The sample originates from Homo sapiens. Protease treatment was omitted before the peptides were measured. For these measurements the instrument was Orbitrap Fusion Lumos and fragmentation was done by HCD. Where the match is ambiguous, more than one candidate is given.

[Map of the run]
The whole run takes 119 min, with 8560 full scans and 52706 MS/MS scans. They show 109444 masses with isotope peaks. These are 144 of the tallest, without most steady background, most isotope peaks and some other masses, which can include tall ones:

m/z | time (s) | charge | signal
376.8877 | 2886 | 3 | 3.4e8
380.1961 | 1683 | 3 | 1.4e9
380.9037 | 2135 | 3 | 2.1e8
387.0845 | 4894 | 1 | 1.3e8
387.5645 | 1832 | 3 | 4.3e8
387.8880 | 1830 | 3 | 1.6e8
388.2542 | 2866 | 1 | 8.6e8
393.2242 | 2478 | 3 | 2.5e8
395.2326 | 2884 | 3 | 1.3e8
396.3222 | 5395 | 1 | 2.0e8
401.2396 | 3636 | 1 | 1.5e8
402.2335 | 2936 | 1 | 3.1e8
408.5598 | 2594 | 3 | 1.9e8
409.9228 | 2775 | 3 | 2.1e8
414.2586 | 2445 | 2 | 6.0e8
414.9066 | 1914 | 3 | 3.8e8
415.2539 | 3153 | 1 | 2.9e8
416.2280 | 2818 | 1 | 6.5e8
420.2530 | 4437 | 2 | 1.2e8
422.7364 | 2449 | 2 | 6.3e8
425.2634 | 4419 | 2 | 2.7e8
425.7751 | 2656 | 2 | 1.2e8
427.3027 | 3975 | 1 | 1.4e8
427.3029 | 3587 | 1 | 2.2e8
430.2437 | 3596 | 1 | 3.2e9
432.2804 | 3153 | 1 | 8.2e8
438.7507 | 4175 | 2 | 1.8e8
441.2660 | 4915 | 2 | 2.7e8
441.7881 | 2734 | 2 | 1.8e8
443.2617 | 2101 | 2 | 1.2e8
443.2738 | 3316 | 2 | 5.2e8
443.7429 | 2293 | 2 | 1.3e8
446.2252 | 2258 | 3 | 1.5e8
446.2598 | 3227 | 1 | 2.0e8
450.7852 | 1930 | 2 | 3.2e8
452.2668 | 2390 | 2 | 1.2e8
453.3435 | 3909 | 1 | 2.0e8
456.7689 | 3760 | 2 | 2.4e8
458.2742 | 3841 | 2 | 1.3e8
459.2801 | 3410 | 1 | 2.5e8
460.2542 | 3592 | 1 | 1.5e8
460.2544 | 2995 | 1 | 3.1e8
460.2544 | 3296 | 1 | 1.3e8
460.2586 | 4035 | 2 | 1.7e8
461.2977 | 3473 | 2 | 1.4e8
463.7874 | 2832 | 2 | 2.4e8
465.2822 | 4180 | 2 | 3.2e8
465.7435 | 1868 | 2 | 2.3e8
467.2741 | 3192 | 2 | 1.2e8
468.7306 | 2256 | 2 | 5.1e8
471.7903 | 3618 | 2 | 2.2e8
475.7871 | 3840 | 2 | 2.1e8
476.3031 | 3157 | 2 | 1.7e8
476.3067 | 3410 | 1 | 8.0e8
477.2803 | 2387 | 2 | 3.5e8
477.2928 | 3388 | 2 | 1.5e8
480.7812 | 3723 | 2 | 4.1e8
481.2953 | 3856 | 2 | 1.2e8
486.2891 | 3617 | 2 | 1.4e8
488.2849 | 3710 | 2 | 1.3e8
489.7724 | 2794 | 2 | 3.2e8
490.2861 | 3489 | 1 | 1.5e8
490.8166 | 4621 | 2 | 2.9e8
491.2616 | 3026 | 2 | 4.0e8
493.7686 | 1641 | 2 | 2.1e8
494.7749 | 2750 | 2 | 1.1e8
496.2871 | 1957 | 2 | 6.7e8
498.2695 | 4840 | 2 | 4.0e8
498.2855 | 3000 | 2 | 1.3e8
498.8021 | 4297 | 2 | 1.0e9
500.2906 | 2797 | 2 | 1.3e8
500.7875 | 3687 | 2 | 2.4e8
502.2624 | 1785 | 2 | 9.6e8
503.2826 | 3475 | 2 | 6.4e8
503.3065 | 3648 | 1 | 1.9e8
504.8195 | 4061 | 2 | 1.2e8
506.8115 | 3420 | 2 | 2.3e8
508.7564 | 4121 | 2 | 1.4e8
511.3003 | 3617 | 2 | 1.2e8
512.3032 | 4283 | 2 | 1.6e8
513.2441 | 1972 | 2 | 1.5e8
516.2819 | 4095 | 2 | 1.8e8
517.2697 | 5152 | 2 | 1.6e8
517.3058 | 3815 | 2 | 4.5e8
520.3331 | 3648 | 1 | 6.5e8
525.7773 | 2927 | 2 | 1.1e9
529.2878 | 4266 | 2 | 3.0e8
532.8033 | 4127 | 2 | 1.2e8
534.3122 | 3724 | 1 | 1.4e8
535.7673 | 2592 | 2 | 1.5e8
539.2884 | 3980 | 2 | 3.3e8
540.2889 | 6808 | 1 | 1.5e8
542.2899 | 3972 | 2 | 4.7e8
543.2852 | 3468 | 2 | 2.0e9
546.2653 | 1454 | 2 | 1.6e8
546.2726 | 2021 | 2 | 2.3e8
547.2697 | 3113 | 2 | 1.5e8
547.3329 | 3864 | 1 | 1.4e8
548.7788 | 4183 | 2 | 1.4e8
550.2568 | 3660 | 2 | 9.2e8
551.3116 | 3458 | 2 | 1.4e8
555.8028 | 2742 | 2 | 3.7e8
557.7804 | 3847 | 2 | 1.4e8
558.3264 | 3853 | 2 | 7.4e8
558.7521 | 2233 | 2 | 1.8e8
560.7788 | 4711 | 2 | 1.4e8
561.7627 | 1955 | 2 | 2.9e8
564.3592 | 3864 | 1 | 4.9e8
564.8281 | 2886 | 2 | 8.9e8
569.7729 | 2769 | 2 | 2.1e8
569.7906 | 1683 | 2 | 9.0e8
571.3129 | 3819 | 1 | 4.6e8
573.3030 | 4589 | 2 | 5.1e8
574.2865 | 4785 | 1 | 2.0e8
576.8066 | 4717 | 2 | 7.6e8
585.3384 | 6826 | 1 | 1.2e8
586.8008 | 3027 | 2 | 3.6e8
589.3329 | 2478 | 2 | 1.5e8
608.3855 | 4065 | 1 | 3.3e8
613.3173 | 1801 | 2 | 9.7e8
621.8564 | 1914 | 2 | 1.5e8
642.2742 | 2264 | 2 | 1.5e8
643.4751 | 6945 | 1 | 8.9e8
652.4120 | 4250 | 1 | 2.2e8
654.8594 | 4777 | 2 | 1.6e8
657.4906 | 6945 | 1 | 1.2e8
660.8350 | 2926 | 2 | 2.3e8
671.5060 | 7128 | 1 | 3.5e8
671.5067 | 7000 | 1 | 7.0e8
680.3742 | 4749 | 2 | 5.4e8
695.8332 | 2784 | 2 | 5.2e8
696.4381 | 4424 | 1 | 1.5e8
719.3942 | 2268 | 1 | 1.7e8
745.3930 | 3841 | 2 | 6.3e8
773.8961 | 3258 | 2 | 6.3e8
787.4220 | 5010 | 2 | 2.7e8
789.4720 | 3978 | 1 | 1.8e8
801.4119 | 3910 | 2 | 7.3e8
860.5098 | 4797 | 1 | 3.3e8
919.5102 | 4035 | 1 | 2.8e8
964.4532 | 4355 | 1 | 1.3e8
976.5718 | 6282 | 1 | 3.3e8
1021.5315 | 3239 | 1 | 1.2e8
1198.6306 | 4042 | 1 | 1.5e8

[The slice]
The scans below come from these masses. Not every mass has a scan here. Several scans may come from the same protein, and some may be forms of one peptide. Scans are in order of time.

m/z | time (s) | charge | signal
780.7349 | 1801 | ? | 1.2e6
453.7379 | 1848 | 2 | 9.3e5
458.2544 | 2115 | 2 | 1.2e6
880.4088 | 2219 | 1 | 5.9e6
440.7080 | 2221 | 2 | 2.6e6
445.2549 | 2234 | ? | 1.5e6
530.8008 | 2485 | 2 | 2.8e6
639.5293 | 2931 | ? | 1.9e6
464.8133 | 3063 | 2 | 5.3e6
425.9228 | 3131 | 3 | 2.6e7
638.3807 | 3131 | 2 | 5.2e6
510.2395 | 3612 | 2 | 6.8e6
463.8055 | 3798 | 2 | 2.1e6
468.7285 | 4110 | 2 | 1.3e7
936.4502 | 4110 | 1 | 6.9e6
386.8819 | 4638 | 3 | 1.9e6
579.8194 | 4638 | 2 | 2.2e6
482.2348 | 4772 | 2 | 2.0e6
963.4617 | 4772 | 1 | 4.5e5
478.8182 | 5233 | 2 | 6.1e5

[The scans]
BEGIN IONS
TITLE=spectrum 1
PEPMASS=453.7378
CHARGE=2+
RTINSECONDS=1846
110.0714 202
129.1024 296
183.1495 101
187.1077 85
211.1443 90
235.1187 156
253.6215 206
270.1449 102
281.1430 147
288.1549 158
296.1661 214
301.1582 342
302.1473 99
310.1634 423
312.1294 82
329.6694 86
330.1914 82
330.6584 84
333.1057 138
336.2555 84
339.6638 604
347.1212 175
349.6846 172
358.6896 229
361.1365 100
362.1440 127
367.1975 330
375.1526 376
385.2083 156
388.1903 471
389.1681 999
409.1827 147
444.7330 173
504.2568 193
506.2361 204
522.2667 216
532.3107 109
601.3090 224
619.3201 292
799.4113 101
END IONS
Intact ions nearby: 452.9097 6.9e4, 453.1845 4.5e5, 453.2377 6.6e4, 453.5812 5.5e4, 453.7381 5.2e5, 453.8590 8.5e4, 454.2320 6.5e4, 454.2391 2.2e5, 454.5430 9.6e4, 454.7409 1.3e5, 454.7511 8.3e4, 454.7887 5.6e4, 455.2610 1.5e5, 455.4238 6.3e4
Sequences that fit:
  LPHSSPPTA (99%)
Peak labels:
m/z 339.6638: y7-H2O^2
m/z 388.1903: y8-H2O^2
m/z 310.1634: b6^2
m/z 301.1582: b6-H2O^2
m/z 367.1975: y4-H2O
m/z 619.3201: b6
m/z 358.6896: b7^2
m/z 601.3090: b6-H2O
m/z 522.2667: b5
m/z 506.2361: internal-PHSSP
m/z 110.0714: H immonium
m/z 504.2568: b5-H2O
m/z 444.7330: prec-H2O^2
m/z 349.6846: b7-H2O^2
m/z 288.1549: y3
m/z 235.1187: internal-PH
m/z 385.2083: y4
m/z 409.1827: internal-PHSS
m/z 270.1449: y3-H2O
m/z 183.1495: a2
m/z 799.4113: b8-H2O
m/z 211.1443: b2
m/z 330.1914: b3-H2O
m/z 312.1294: internal-HSS

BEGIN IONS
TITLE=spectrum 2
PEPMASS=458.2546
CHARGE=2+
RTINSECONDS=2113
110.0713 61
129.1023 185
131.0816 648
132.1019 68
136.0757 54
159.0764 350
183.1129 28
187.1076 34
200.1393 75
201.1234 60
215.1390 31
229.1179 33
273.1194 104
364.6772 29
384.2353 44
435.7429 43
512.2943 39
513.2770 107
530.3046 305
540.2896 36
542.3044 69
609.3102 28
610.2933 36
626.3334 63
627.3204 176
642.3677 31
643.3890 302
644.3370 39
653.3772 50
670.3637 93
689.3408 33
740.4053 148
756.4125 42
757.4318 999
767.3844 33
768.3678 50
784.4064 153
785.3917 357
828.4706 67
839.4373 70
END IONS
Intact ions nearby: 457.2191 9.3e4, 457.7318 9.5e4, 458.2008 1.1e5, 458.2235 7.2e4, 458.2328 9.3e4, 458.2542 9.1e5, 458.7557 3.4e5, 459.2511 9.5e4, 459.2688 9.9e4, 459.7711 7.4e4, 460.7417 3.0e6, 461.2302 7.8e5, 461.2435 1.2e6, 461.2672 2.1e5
Sequences that fit:
  SANIRQNL (99%)
Peak labels:
m/z 757.4318: y6
m/z 131.0816: a2
m/z 159.0764: b2
m/z 530.3046: y4
m/z 643.3890: y5
m/z 784.4064: b7
m/z 740.4053: y6-NH3
m/z 513.2770: y4-NH3
m/z 273.1194: b3
m/z 670.3637: b6
m/z 542.3044: b5
m/z 132.1019: y1
m/z 828.4706: y7
m/z 384.2353: internal-NIR
m/z 756.4125: a7
m/z 512.2943: y4-H2O
m/z 229.1179: y2-NH3
m/z 767.3844: b7-NH3
m/z 642.3677: a6

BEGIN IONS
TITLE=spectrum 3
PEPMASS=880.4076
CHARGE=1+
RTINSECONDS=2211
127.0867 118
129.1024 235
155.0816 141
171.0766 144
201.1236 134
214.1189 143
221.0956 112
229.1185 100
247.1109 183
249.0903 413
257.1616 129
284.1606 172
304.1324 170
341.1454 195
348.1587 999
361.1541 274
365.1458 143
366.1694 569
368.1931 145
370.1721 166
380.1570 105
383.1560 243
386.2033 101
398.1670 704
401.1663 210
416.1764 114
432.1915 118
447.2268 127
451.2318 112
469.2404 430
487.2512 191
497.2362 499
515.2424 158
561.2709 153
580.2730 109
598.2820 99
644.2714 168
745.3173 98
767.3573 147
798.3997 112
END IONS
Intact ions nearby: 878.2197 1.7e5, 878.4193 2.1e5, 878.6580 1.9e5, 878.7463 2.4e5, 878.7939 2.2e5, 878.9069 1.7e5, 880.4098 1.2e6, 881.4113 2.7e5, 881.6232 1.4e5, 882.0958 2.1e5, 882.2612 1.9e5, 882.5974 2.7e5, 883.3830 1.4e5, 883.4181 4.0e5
Sequences that fit:
  ETAGGVM[Oxidation]TV (90%)
Peak labels:
m/z 348.1587: y3-H2O
m/z 398.1670: b5-H2O
m/z 366.1694: y3
m/z 497.2362: b6-H2O
m/z 361.1541: internal-GGVM[Oxidation]
m/z 341.1454: b4-H2O
m/z 487.2512: a6
m/z 304.1324: internal-GVM[Oxidation]
m/z 644.2714: b7-H2O
m/z 515.2424: b6
m/z 561.2709: y6-H2O
m/z 214.1189: internal-GGV
m/z 201.1236: y2-H2O
m/z 447.2268: y4-H2O
m/z 416.1764: b5
m/z 598.2820: b7-CH4SO
m/z 745.3173: b8-H2O

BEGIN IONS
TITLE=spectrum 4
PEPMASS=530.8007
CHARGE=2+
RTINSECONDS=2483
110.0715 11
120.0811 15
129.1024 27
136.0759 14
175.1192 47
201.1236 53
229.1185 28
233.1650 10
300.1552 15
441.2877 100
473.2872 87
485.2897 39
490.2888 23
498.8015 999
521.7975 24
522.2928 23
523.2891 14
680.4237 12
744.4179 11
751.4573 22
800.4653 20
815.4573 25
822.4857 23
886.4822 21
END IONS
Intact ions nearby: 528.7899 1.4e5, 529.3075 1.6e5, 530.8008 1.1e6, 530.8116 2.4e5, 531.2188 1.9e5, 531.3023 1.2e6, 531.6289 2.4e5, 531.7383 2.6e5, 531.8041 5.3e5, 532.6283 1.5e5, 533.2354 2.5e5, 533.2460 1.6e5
Sequences that fit:
  DLALRM[Oxidation]AVR (99%)
Peak labels:
m/z 498.8015: prec-CH4SO^2
m/z 441.2877: y8-CH4SO^2
m/z 473.2872: y8^2
m/z 201.1236: a2
m/z 175.1192: y1
m/z 229.1185: b2
m/z 815.4573: y7-NH3
m/z 521.7975: prec-H2O^2
m/z 822.4857: b8-CH4SO
m/z 522.2928: prec-NH3^2
m/z 886.4822: b8
m/z 300.1552: b3
m/z 744.4179: y6-NH3

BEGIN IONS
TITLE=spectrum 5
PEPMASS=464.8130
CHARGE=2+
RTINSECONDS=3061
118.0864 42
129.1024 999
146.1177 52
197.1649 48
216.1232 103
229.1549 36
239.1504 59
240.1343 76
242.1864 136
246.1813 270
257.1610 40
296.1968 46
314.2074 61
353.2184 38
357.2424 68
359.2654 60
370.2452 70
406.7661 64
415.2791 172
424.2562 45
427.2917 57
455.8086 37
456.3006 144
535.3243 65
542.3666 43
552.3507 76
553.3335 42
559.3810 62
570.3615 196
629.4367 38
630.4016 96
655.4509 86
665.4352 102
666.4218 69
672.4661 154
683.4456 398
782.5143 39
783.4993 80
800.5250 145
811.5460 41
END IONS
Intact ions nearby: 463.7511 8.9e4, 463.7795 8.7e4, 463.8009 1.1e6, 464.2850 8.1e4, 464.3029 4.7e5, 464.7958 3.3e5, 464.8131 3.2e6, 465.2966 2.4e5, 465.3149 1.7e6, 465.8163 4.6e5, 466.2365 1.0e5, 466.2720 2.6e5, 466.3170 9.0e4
Sequences that fit:
  KQLSILKV (99%)
Peak labels:
m/z 683.4456: b6
m/z 246.1813: y2
m/z 570.3615: b5
m/z 672.4661: y6
m/z 800.5250: y7
m/z 456.3006: prec-NH3^2
m/z 242.1864: internal-LK
m/z 665.4352: b6-H2O
m/z 655.4509: a6
m/z 783.4993: y7-NH3
m/z 240.1343: b2-NH3
m/z 552.3507: b5-H2O
m/z 370.2452: b3
m/z 666.4218: b6-NH3
m/z 559.3810: y5
m/z 314.2074: internal-LSI
m/z 359.2654: y3
m/z 239.1504: b2-H2O
m/z 427.2917: internal-LSIL
m/z 296.1968: internal-LSI-H2O
m/z 542.3666: a5
m/z 118.0864: y1
m/z 553.3335: b5-NH3
m/z 811.5460: b7
m/z 257.1610: b2
m/z 782.5143: y7-H2O
m/z 353.2184: b3-NH3
m/z 455.8086: prec-H2O^2
m/z 229.1549: y2-NH3

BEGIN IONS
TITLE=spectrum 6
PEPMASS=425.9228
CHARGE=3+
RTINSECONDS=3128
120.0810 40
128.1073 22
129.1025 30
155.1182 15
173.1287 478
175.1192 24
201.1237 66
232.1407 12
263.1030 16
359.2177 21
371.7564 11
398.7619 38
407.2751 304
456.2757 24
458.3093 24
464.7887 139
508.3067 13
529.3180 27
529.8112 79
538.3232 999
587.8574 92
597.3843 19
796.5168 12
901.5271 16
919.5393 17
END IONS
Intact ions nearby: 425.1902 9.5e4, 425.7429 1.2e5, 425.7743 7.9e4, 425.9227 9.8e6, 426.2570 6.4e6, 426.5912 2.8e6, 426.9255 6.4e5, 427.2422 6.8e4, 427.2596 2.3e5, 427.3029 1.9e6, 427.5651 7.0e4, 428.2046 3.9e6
Sequences that fit:
  TVFDAKRLIGR (99%)
Peak labels:
m/z 538.3232: y9^2
m/z 173.1287: a2
m/z 407.2751: y7^2
m/z 464.7887: y8^2
m/z 587.8574: y10^2
m/z 529.8112: y9-NH3^2
m/z 201.1237: b2
m/z 120.0810: F immonium
m/z 398.7619: y7-NH3^2
m/z 529.3180: y9-H2O^2
m/z 458.3093: y4
m/z 175.1192: y1
m/z 456.2757: y8-NH3^2
m/z 359.2177: y9^3
m/z 597.3843: y5-NH3
m/z 263.1030: internal-FD
m/z 796.5168: y7-NH3
m/z 232.1407: y2
m/z 371.7564: y6^2

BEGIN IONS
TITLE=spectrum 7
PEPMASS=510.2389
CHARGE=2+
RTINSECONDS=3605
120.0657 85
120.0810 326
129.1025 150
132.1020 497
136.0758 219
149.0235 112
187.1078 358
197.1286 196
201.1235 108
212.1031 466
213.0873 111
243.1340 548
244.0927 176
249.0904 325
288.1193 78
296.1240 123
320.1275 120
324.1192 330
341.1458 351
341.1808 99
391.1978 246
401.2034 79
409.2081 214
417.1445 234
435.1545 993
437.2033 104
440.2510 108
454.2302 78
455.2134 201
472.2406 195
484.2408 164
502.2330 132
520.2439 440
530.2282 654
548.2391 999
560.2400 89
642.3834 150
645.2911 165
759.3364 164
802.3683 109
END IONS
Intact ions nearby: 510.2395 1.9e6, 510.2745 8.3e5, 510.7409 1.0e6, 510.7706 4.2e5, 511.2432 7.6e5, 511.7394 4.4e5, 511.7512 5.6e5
Sequences that fit:
  M[Oxidation]TADLPNEL (99%)
Peak labels:
m/z 548.2391: b5
m/z 435.1545: b4
m/z 530.2282: b5-H2O
m/z 243.1340: y2-H2O
m/z 132.1020: y1
m/z 212.1031: internal-PN
m/z 520.2439: a5
m/z 341.1458: internal-PNE
m/z 249.0904: b2
m/z 417.1445: b4-H2O
m/z 455.2134: y4-NH3
m/z 472.2406: y4
m/z 244.0927: internal-NE
m/z 645.2911: b6
m/z 484.2408: b5-CH4SO
m/z 759.3364: b7
m/z 320.1275: b3
m/z 401.2034: internal-TADL
m/z 454.2302: y4-H2O
m/z 288.1193: internal-TAD

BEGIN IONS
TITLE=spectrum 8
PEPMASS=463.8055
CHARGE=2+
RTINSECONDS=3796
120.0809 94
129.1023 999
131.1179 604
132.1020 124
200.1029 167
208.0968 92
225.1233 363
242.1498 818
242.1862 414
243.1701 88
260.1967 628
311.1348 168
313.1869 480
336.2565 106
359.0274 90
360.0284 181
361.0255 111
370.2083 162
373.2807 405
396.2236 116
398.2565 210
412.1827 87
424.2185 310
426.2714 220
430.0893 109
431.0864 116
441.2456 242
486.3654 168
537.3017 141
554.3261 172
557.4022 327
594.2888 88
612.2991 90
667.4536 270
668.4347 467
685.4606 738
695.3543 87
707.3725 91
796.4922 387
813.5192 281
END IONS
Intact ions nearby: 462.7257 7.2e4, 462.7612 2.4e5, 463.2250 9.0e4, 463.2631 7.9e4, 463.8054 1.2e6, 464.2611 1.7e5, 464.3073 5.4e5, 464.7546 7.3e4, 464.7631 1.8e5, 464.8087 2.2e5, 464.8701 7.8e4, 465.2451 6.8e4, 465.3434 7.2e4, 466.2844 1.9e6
Sequences that fit:
  LQQAILKI (99%)
Peak labels:
m/z 242.1498: b2
m/z 685.4606: y6
m/z 260.1967: y2
m/z 313.1869: internal-QAI
m/z 668.4347: y6-NH3
m/z 242.1862: y2-H2O
m/z 373.2807: y3
m/z 796.4922: y7-NH3
m/z 225.1233: b2-NH3
m/z 557.4022: y5
m/z 424.2185: b4-NH3
m/z 813.5192: y7
m/z 441.2456: b4
m/z 426.2714: internal-QAIL
m/z 398.2565: b7^2
m/z 554.3261: b5
m/z 486.3654: y4
m/z 200.1029: internal-QA
m/z 370.2083: b3
m/z 537.3017: b5-NH3
m/z 132.1020: y1
m/z 243.1701: y2-NH3

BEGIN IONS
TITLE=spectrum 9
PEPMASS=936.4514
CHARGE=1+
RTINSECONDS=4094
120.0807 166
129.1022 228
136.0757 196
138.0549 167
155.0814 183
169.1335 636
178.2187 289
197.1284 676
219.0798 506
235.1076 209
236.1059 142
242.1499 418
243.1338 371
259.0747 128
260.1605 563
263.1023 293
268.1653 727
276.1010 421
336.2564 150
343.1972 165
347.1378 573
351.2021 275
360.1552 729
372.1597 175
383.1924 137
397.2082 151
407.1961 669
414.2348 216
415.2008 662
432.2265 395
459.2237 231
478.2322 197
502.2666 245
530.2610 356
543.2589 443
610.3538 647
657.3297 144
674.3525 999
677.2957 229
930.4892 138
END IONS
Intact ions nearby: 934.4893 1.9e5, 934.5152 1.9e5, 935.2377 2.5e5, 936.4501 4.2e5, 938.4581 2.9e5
Sequences that fit:
  DFPVAM[Oxidation]QI (99%)
Peak labels:
m/z 674.3525: y6
m/z 360.1552: b3
m/z 268.1653: internal-PVA
m/z 407.1961: y3
m/z 415.2008: internal-PVAM[Oxidation]
m/z 610.3538: y6-CH4SO
m/z 347.1378: internal-AM[Oxidation]Q
m/z 260.1605: y2
m/z 543.2589: internal-PVAM[Oxidation]Q
m/z 242.1499: y2-H2O
m/z 530.2610: b5
m/z 263.1023: b2
m/z 502.2666: a5
m/z 459.2237: b4
m/z 677.2957: b6
m/z 414.2348: y4-CH4SO
m/z 235.1076: a2
m/z 478.2322: y4
m/z 120.0807: F immonium
m/z 343.1972: y3-CH4SO
m/z 657.3297: y6-NH3

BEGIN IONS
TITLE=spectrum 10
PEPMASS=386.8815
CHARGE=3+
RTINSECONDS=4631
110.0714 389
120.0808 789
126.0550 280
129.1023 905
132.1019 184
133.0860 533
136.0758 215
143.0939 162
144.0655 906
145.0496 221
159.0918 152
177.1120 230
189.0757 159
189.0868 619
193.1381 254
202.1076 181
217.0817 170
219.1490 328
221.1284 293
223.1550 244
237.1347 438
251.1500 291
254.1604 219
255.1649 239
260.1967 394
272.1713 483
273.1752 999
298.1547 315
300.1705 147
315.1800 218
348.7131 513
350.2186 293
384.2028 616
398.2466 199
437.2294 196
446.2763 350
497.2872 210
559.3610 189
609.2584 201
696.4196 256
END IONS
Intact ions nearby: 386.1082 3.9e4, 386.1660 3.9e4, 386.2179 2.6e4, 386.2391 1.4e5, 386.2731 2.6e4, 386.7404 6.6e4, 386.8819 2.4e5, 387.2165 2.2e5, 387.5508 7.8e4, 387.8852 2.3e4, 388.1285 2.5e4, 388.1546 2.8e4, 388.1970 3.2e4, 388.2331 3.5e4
Sequences that fit:
  DTFVHIWKL (99%)
Peak labels:
m/z 120.0808: F immonium
m/z 189.0868: a2
m/z 384.2028: internal-FVH
m/z 348.7131: y5^2
m/z 260.1967: y2
m/z 110.0714: H immonium
m/z 446.2763: y3
m/z 350.2186: internal-VHI
m/z 696.4196: y5
m/z 497.2872: internal-FVHI
m/z 398.2466: y6^2
m/z 437.2294: internal-HIW
m/z 559.3610: y4
m/z 132.1019: y1
m/z 217.0817: b2
m/z 159.0918: W immonium

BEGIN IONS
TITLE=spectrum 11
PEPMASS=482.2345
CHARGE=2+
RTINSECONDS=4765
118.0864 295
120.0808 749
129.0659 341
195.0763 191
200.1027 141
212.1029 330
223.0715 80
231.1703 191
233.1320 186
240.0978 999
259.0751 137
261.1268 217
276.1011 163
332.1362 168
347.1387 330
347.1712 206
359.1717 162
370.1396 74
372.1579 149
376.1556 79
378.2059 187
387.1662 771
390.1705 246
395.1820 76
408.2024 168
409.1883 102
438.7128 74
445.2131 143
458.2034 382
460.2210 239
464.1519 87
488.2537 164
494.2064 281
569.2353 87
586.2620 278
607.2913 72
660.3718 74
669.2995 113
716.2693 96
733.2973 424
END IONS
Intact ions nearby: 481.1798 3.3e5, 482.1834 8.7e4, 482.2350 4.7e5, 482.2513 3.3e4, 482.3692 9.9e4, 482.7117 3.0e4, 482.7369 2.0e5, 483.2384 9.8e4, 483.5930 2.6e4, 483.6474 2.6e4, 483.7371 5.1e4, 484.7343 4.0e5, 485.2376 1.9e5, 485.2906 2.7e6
Sequences that fit:
  [Gln->pyro-Glu]-QQFAQM[Oxidation]LV (99%)
Peak labels:
m/z 240.0978: b2
m/z 387.1662: b3
m/z 120.0808: F immonium
m/z 733.2973: b6
m/z 458.2034: b4
m/z 212.1029: a2
m/z 347.1387: internal-AQM[Oxidation]
m/z 118.0864: y1
m/z 494.2064: internal-FAQM[Oxidation]
m/z 586.2620: b5
m/z 460.2210: internal-AQM[Oxidation]L
m/z 261.1268: internal-M[Oxidation]L
m/z 347.1712: internal-QFA
m/z 231.1703: y2
m/z 378.2059: y3
m/z 233.1320: internal-M[Oxidation]L-CO
m/z 488.2537: y4-H2O
m/z 276.1011: internal-QM[Oxidation]
m/z 359.1717: a3
m/z 200.1027: internal-AQ
m/z 669.2995: b6-CH4SO
m/z 716.2693: b6-NH3
m/z 569.2353: b5-NH3
m/z 223.0715: b2-NH3
m/z 370.1396: b3-NH3
m/z 660.3718: y6-CH4SO

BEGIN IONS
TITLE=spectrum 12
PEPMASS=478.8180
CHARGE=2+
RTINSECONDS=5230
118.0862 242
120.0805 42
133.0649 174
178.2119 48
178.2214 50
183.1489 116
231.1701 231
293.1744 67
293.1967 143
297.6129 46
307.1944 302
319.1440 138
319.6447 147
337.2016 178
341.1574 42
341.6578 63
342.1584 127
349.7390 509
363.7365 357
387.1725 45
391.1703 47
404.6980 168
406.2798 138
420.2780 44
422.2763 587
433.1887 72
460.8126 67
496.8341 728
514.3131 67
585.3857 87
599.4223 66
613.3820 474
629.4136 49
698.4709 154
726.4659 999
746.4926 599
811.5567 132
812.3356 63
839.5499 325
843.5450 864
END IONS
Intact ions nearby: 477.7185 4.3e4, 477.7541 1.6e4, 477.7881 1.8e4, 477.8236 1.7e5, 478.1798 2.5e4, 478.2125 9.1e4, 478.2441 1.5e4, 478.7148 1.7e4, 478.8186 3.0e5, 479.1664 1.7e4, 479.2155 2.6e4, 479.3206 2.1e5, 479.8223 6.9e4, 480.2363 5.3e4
Sequences that fit:
  LPFRVLLV (99%)
Peak labels:
m/z 726.4659: b6
m/z 843.5450: y7
m/z 746.4926: y6
m/z 422.2763: y7^2
m/z 613.3820: b5
m/z 363.7365: b6^2
m/z 839.5499: b7
m/z 307.1944: b5^2
m/z 118.0862: y1
m/z 231.1701: y2
m/z 698.4709: a6
m/z 811.5567: a7
m/z 183.1489: a2
m/z 585.3857: a5
m/z 514.3131: b4
m/z 599.4223: y5
m/z 420.2780: b7^2
m/z 120.0805: F immonium

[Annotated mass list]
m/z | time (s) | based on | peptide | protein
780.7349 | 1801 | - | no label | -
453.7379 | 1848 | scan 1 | LPHSSPPTA | SCRIB
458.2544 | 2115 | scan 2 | SANIRQNL | CLTC (or a close relative)
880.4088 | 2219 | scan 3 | ETAGGVM[Oxidation]TV | HSPA8
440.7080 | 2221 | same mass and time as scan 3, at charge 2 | ETAGGVM[Oxidation]TV | HSPA8
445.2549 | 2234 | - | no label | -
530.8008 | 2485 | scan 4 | DLALRM[Oxidation]AVR | CLTC
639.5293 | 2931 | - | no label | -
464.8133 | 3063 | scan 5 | KQLSILKV | SCRIB
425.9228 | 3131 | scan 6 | TVFDAKRLIGR | HSPA8 (or a close relative)
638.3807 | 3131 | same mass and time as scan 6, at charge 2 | TVFDAKRLIGR | HSPA8 (or a close relative)
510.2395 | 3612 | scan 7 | M[Oxidation]TADLPNEL | CLTC (or a close relative)
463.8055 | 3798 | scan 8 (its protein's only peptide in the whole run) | LQQAILKI | CAMSAP1 (rests on one peptide)
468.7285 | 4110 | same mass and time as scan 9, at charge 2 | DFPVAM[Oxidation]QI | CLTC (or a close relative)
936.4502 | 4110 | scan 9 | DFPVAM[Oxidation]QI | CLTC (or a close relative)
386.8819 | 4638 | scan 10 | DTFVHIWKL | WDR54
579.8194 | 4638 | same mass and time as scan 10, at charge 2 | DTFVHIWKL | WDR54
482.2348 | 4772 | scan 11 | [Gln->pyro-Glu]-QQFAQM[Oxidation]LV | CLTC
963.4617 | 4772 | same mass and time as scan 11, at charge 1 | [Gln->pyro-Glu]-QQFAQM[Oxidation]LV | CLTC
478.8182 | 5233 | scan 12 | LPFRVLLV | WDR54

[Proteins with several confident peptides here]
- Scans 1 and 5: 2 peptides of Protein scribble homolog (SCRIB, Q14160). These scans cover residues 266-273 and 959-967 of its 1655 residues.
- Scans 2, 4, 7, 9 and 11: 5 peptides of Clathrin heavy chain 1 (CLTC, Q00610). These scans cover residues 259-266, 346-354, 530-537, 672-679 and 996-1004 of its 1675 residues. 3 of the peptides could also come from a close relative.
- Scans 3 and 6: 2 peptides of Heat shock cognate 71 kDa protein (HSPA8, P11142). These scans cover residues 66-76 and 404-412 of its 646 residues. 1 of the peptides could also come from a close relative.
- Scans 10 and 12: 2 peptides of WD repeat-containing protein 54 (WDR54, Q9H977). These scans cover residues 80-87 and 273-281 of its 334 residues.